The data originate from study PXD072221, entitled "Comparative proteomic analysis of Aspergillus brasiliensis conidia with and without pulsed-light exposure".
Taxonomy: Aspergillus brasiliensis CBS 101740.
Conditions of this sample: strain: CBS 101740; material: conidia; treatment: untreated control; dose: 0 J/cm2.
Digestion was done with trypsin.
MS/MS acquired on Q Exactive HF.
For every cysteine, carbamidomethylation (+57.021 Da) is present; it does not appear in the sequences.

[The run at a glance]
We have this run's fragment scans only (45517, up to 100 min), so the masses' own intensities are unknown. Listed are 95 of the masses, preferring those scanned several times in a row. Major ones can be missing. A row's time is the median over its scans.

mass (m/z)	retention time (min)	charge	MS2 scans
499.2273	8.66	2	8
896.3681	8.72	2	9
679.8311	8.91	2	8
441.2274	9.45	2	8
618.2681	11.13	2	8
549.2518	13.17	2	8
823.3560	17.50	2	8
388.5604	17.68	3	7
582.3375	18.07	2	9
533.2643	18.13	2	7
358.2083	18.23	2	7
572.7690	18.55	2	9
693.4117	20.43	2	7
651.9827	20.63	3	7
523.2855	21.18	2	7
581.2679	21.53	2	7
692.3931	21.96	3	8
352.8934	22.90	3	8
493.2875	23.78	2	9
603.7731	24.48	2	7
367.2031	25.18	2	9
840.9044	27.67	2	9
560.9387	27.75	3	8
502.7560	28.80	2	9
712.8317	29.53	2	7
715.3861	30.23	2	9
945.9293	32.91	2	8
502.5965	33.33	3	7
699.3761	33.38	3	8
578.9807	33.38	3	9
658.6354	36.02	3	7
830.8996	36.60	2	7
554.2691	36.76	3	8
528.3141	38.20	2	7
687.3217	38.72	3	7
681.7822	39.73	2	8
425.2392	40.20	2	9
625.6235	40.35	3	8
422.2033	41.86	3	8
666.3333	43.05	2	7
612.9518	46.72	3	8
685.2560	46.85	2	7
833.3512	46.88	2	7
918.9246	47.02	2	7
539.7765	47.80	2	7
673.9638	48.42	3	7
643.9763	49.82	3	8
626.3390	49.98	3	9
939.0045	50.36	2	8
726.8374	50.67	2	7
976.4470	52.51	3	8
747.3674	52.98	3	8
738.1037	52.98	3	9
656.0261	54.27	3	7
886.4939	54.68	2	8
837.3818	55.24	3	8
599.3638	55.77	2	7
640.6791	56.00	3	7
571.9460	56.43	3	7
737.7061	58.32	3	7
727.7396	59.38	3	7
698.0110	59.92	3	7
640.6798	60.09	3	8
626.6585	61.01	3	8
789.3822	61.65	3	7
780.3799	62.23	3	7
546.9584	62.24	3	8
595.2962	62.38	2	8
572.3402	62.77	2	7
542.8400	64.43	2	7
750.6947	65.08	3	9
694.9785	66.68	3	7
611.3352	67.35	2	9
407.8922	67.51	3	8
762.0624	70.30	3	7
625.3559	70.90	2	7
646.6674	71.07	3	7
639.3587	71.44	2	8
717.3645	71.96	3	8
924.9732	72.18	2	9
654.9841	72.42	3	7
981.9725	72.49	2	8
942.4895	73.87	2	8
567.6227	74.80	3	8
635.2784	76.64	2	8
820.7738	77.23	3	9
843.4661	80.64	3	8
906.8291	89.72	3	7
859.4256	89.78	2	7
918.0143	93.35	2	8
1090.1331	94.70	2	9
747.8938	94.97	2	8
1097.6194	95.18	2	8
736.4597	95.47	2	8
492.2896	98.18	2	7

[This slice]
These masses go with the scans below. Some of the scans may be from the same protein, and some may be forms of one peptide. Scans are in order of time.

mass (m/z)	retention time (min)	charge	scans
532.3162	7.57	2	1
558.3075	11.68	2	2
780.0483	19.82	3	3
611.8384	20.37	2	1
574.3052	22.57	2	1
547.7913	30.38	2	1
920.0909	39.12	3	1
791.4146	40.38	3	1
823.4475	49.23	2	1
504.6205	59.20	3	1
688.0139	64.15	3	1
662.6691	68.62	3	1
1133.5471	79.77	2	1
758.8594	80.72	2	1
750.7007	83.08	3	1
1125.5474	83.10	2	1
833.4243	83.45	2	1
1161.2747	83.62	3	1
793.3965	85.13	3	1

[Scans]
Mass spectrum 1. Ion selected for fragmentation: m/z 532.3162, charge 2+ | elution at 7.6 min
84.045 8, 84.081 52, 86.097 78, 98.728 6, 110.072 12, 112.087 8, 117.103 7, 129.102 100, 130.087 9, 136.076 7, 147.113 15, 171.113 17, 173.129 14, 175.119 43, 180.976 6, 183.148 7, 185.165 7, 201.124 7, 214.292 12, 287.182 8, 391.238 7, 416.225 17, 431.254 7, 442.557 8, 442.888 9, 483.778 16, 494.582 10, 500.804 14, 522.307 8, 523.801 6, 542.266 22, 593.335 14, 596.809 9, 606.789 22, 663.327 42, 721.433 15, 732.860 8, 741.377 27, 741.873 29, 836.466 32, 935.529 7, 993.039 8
Annotation: y(1) at 175.119, y(4) at 522.307, y(5) at 593.335, y(6) at 721.433, y(7) at 836.466, y(8) at 935.529, prec-17(2+) at 523.801, imm K-17 at 84.081, imm L/I at 86.097, imm R-17 at 112.087, imm Y at 136.076
Proposed peptide: KVDKAYALR
Probability: 99%
Close rivals: nothing close

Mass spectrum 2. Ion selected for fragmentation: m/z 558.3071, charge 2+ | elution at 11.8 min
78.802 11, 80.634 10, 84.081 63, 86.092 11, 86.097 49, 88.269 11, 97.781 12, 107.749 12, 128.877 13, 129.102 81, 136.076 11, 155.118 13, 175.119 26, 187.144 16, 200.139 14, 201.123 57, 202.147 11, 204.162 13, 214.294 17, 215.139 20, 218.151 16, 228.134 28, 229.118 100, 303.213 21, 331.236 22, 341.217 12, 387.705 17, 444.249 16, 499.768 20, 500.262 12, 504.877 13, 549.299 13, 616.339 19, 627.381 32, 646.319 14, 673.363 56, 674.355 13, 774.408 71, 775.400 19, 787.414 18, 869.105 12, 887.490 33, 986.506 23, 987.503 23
Annotation: y(2) at 303.213, y(5) at 616.339, y(6) at 673.363, y(7) at 774.408, y(7)(2+) at 387.705, y(8) at 887.490, y(8)(2+) at 444.249, b(2) at 229.118, y(1)-18 at 129.102, y(9)-18(2+) at 499.768, a(2) at 201.123, prec-18(2+) at 549.299, internal IT-28 at 187.144, internal IT at 215.139, imm K-17 at 84.081, imm L/I at 86.097
Proposed peptide: VEITGPTDRK
Probability: 99%
Close rivals: nothing close

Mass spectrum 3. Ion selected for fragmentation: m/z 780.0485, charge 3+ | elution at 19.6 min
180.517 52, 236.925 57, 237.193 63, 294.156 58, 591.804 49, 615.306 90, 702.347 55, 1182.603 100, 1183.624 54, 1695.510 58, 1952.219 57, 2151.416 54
Annotation: y(6) at 615.306, y(11) at 1182.603, y(11)(2+) at 591.804, b(3) at 294.156
Proposed peptide: GVHAM[Oxidation]GGM[Oxidation]AAQIPIKNDPAANDK
Probability: 60%
Close rivals: nothing close

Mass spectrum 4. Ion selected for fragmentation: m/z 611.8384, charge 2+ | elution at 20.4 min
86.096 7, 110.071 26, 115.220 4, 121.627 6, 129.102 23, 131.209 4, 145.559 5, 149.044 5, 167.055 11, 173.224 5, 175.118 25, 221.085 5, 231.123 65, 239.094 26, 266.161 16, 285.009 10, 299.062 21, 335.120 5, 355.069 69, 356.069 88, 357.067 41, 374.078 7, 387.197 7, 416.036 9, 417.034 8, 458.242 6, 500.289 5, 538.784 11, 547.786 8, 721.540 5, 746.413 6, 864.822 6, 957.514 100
Annotation: y(1) at 175.118, y(3) at 387.197, y(6) at 746.413, y(8) at 957.514, y(9)(2+) at 547.786, b(2) at 266.161, y(9)-18(2+) at 538.784, imm L/I at 86.096, imm H at 110.071
Proposed peptide: KHPNFVLPDR
Probability: 99%
Close rivals: nothing close

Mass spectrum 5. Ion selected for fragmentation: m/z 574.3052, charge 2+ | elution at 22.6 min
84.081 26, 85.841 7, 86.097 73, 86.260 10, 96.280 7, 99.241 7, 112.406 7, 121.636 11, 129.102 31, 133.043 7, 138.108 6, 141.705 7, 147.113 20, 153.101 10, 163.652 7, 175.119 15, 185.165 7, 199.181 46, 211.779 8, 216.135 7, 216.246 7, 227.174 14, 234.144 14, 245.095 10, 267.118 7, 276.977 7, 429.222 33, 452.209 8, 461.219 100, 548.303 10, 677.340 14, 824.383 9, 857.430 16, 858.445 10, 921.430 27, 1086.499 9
Annotation: y(1) at 147.113, y(2) at 234.144, y(6) at 548.303, y(7) at 677.340, y(8) at 824.383, y(9) at 921.430, y(9)(2+) at 461.219, b(2) at 227.174, y(1)-18 at 129.102, y(2)-18 at 216.135, y(9)-64 at 857.430, y(9)-64(2+) at 429.222, y(9)-18(2+) at 452.209, a(2) at 199.181, internal PM[Oxidation] at 245.095, imm K-17 at 84.081, imm L/I at 86.097
Proposed peptide: ILPM[Oxidation]EGVSASK
Probability: 99%
Close rivals: nothing close

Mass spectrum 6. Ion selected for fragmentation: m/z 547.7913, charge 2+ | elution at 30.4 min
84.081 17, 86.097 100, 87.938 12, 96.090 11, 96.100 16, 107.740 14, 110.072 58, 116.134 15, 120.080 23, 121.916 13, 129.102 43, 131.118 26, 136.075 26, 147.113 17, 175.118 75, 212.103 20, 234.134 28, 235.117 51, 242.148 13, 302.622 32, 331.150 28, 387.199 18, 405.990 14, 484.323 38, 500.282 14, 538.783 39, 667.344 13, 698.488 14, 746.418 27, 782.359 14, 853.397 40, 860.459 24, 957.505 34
Relative to scan 4, the neutral mass is about 128.09 Da lighter. Shared peaks include that scan's y(1), y(3), y(6) and y(8).
Annotation: y(1) at 175.118, y(3) at 387.199, y(4) at 500.282, y(6) at 746.418, y(7) at 860.459, y(8) at 957.505, b(2) at 235.117, b(3)-18 at 331.150, prec-18(2+) at 538.783, internal PN at 212.103, imm L/I at 86.097, imm H at 110.072, imm F at 120.080
Proposed peptide: HPNFVLPDR
Probability: 99%
Close rivals: nothing close

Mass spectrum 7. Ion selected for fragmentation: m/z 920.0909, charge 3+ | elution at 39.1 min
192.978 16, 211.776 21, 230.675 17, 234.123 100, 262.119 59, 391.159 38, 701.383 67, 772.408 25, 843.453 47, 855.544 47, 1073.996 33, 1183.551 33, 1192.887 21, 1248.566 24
Annotation: y(6) at 701.383, y(7) at 772.408, y(8) at 843.453, y(22)(2+) at 1183.551, b(2) at 262.119, b(3) at 391.159, a(2) at 234.123
Proposed peptide: NFEGYSEESEEQDKAAVAAPTQEVK via the M+2 peak
Probability: 55%
Close rivals: NFEGYSEESEEQ[Deamidated]DKAAVAAPTQEVK via the M+1 peak (prob. 5%)

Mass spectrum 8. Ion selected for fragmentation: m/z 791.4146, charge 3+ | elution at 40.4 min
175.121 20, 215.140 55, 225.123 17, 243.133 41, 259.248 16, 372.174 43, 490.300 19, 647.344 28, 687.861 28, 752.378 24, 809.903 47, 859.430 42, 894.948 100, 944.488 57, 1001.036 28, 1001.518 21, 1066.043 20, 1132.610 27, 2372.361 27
Annotation: y(1) at 175.121, y(6) at 647.344, y(11) at 1132.610, y(14)(2+) at 687.861, y(15)(2+) at 752.378, y(16)(2+) at 809.903, y(17)(2+) at 859.430, y(18)(2+) at 894.948, y(19)(2+) at 944.488, y(20)(2+) at 1001.036, b(2) at 243.133, b(3) at 372.174, b(2)-18 at 225.123, a(2) at 215.140
Proposed peptide: ELEIVAVDEGGKTGEVVGTGEKR
Probability: 99%
Close rivals: nothing close

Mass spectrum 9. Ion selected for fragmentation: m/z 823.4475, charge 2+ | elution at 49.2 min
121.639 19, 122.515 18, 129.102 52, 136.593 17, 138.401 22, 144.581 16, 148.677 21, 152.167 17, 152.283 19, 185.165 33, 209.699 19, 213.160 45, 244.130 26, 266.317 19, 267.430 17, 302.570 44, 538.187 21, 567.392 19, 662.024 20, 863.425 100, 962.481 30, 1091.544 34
Annotation: y(7) at 863.425, y(8) at 962.481, y(9) at 1091.544, b(2) at 213.160, a(2) at 185.165
Proposed peptide: LVVDKEVPETVFDR
Probability: 90%
Close rivals: nothing close

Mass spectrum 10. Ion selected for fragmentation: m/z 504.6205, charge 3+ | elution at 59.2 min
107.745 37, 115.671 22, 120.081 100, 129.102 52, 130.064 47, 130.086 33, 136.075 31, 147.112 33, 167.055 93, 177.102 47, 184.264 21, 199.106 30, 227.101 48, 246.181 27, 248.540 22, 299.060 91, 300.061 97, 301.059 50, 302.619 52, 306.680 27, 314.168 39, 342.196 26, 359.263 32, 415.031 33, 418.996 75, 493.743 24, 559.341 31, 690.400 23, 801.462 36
Annotation: y(1) at 147.112, y(2) at 246.181, y(3) at 359.263, y(5) at 559.341, y(7) at 801.462, y(1)-18 at 129.102, y(1)-17 at 130.086
Proposed peptide: VKEWAPEIAELVK
Probability: 90%
Close rivals: nothing close

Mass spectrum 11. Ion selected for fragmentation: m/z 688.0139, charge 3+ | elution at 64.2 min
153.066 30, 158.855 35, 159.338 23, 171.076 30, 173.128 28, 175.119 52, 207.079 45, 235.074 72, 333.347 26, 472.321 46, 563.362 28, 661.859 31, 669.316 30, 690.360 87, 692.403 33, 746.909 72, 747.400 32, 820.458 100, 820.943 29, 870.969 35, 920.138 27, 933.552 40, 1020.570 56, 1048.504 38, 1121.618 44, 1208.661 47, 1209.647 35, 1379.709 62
Annotation: y(1) at 175.119, y(4) at 563.362, y(5) at 692.403, y(6) at 820.458, y(7) at 933.552, y(8) at 1020.570, y(9) at 1121.618, y(10) at 1208.661, y(11)(2+) at 661.859, y(12) at 1379.709, y(12)(2+) at 690.360, y(13)(2+) at 746.909, y(15)(2+) at 870.969, b(2) at 235.074, b(2)-64 at 171.076, a(2) at 207.079
Proposed peptide: M[Oxidation]SSTFIGNSTSIQELFKR
Probability: 99%
Close rivals: nothing close

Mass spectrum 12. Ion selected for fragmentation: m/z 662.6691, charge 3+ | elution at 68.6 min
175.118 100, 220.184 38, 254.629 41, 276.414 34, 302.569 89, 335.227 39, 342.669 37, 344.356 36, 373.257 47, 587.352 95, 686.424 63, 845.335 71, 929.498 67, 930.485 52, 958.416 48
Annotation: y(1) at 175.118, y(3) at 373.257, y(5) at 587.352, y(6) at 686.424, y(8) at 929.498, b(8) at 845.335, b(9) at 958.416
Proposed peptide: GHYTEGAELVDQVVDVVR
Probability: 90%
Close rivals: nothing close

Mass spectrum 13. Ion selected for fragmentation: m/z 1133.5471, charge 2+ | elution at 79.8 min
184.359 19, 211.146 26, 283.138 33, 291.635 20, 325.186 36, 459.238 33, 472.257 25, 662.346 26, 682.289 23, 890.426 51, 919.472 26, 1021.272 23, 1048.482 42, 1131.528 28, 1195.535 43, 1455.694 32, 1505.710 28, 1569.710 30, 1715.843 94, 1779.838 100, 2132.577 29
Annotation: y(6) at 662.346, y(10) at 1048.482, y(11) at 1195.535, y(13) at 1455.694, y(14) at 1569.710, y(16) at 1779.838, y(16)(2+) at 890.426, y(4)-18 at 472.257, y(14)-64 at 1505.710, y(16)-64 at 1715.843, internal PIN at 325.186
Proposed peptide: GVGCIPINFLM[Oxidation]EDAATAEVSR
Probability: 90%
Close rivals: nothing close

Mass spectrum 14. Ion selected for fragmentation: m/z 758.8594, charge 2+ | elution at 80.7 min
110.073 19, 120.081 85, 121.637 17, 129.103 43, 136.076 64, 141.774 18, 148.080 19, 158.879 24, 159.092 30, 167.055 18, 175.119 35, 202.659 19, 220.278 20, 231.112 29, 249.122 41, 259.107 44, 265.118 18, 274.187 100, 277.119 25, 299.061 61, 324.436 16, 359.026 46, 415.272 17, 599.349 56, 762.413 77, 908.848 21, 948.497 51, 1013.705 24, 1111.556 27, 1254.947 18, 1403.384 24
Annotation: y(1) at 175.119, y(2) at 274.187, y(5) at 599.349, y(6) at 762.413, y(7) at 948.497, y(8) at 1111.556, b(2) at 277.119, b(2)-18 at 259.107, a(2) at 249.122, imm F at 120.081, imm Y at 136.076, imm W at 159.092
Proposed peptide: EFEYWYPLDVR
Probability: 99%
Close rivals: nothing close

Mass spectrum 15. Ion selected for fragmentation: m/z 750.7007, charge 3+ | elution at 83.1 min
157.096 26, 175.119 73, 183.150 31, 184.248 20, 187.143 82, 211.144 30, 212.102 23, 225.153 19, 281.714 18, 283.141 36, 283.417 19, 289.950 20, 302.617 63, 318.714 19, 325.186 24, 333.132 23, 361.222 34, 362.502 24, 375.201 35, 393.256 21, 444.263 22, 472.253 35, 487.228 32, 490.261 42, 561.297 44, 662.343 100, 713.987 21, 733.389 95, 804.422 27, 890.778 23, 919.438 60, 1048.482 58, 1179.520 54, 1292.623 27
Against scan 13, the neutral mass is about 16.00 Da lighter. Recurring here: that scan's y(6) and y(10). Shifted by that mass: that scan's y(11) to 1179.520.
Annotation: y(1) at 175.119, y(3) at 361.222, y(4) at 490.261, y(5) at 561.297, y(6) at 662.343, y(7) at 733.389, y(8) at 804.422, y(9) at 919.438, y(10) at 1048.482, y(11) at 1179.520, y(12) at 1292.623, b(2) at 157.096, b(5) at 487.228, y(4)-18 at 472.253, internal IP-28 at 183.150, internal IP at 211.144, internal PIN at 325.186, internal INF at 375.201
Proposed peptide: GVGCIPINFLMEDAATAEVSR
Probability: 99%
Close rivals: nothing close

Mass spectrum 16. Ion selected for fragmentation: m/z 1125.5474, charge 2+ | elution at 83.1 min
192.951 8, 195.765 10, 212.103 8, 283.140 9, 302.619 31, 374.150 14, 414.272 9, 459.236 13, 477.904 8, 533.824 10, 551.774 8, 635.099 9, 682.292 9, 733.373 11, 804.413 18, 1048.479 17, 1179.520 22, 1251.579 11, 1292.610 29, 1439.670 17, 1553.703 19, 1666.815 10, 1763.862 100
The same neutral mass as scan 15, at another charge and at about the same time. Recurring here: that scan's y(7), y(8), y(10), y(11) and y(12).
Annotation: y(7) at 733.373, y(8) at 804.413, y(10) at 1048.479, y(11) at 1179.520, y(12) at 1292.610, y(13) at 1439.670, y(14) at 1553.703, y(15) at 1666.815, y(16) at 1763.862, b(4) at 374.150
Proposed peptide: GVGCIPINFLMEDAATAEVSR
Probability: 99%
Close rivals: nothing close

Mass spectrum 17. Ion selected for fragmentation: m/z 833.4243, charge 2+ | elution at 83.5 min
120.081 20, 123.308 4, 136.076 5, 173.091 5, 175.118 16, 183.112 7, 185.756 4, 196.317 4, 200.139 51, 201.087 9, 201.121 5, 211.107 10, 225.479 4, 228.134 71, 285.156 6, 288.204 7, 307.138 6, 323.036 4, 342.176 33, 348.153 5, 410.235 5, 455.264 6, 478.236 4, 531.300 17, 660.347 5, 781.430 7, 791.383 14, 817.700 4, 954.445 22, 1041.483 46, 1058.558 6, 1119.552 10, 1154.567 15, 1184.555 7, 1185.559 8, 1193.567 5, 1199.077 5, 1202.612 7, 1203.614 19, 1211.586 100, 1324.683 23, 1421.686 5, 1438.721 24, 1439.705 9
Annotation: y(1) at 175.118, y(2) at 288.204, y(4) at 531.300, y(5) at 660.347, y(6) at 791.383, y(7) at 954.445, y(8) at 1041.483, y(9) at 1154.567, y(10) at 1211.586, y(11) at 1324.683, y(12) at 1438.721, b(2) at 228.134, b(3) at 342.176, b(4) at 455.264, y(10)-18 at 1193.567, y(12)-17 at 1421.686, b(2)-17 at 211.107, a(2) at 200.139, internal LS-18 at 183.112, internal LS at 201.121, internal NIG at 285.156, imm Y at 136.076
Proposed peptide: NLNIGLSYMEGWLR
Probability: 99%
Close rivals: nothing close

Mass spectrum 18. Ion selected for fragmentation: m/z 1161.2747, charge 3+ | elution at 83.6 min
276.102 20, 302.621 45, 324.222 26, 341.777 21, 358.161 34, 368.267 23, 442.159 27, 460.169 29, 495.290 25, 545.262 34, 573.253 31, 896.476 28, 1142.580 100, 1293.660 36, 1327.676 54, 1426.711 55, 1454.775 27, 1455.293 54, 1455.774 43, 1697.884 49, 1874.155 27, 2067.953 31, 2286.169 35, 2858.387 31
Annotation: y(10) at 1142.580, y(12) at 1327.676, y(16) at 1697.884, y(22) at 2286.169, y(28)(2+) at 1454.775, b(4) at 460.169, b(5) at 573.253, b(8) at 896.476, b(4)-18 at 442.159, internal DEL at 358.161
Proposed peptide: SQDELPLIVEAPGTAYVGTLVNAPLSFHTEGVR via the M+1 peak
Probability: 60%
Close rivals: nothing close

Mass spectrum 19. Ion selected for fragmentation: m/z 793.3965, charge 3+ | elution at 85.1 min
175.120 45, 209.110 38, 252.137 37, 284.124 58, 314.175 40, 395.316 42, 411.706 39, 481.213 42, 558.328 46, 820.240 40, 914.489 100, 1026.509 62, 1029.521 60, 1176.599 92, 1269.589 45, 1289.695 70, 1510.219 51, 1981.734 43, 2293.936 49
Annotation: y(1) at 175.120, y(5) at 558.328, y(8) at 914.489, y(9) at 1029.521, y(10) at 1176.599, y(11) at 1289.695, y(17)(2+) at 1026.509, internal PAD at 284.124
Proposed peptide: TGPADAFWDKLFDNELNGLVR
Probability: 90%
Close rivals: nothing close

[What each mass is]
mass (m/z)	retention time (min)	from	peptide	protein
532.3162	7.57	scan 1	KVDKAYALR	Malate synthase (A0A1L9UBU2)
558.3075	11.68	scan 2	VEITGPTDRK	Malate synthase (A0A1L9UBU2)
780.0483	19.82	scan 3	GVHAM[Oxidation]GGM[Oxidation]AAQIPIKNDPAANDK (uncertain)	Malate synthase (A0A1L9UBU2), if the peptide is right
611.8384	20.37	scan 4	KHPNFVLPDR	Malate synthase (A0A1L9UBU2)
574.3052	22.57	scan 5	ILPM[Oxidation]EGVSASK	leucine--tRNA ligase (A0A1L9UNT7)
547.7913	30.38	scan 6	HPNFVLPDR	Malate synthase (A0A1L9UBU2)
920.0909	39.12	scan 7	NFEGYSEESEEQDKAAVAAPTQEVK via the M+2 peak (uncertain)	leucine--tRNA ligase (A0A1L9UNT7), if the peptide is right
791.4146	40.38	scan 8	ELEIVAVDEGGKTGEVVGTGEKR	leucine--tRNA ligase (A0A1L9UNT7)
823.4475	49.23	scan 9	LVVDKEVPETVFDR	leucine--tRNA ligase (A0A1L9UNT7)
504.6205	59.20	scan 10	VKEWAPEIAELVK	leucine--tRNA ligase (A0A1L9UNT7)
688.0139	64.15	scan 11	M[Oxidation]SSTFIGNSTSIQELFKR	Tubulin beta chain (A0A1L9UQR6)
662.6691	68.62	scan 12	GHYTEGAELVDQVVDVVR	Tubulin beta chain (A0A1L9UQR6)
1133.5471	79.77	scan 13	GVGCIPINFLM[Oxidation]EDAATAEVSR	Malate synthase (A0A1L9UBU2)
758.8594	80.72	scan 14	EFEYWYPLDVR	leucine--tRNA ligase (A0A1L9UNT7)
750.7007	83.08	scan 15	GVGCIPINFLMEDAATAEVSR	Malate synthase (A0A1L9UBU2)
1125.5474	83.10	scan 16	GVGCIPINFLMEDAATAEVSR	Malate synthase (A0A1L9UBU2)
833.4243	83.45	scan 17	NLNIGLSYMEGWLR	Malate synthase (A0A1L9UBU2)
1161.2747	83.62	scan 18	SQDELPLIVEAPGTAYVGTLVNAPLSFHTEGVR via the M+1 peak (uncertain)	leucine--tRNA ligase (A0A1L9UNT7), if the peptide is right
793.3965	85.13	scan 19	TGPADAFWDKLFDNELNGLVR	leucine--tRNA ligase (A0A1L9UNT7)

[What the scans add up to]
- Scans 1, 2, 4, 6, 13, 15, 16 and 17: 6 peptides of Malate synthase (ASPBRDRAFT_46355, A0A1L9UBU2). These scans cover residues 93-102, 291-300, 423-457 and 475-483 of its 542 residues. Scan 3 may belong here too.
- Scans 5, 8, 9, 10, 14 and 19: 6 peptides of leucine--tRNA ligase (ASPBRDRAFT_120956, A0A1L9UNT7). These scans cover residues 305-317, 421-431, 710-720, 832-852, 1045-1058 and 1083-1105 of its 1126 residues. Scans 7 and 18 may belong here too.
- Scans 11 and 12: 2 peptides of Tubulin beta chain (ASPBRDRAFT_41588, A0A1L9UQR6). These scans cover residues 104-121 and 363-380 of its 447 residues.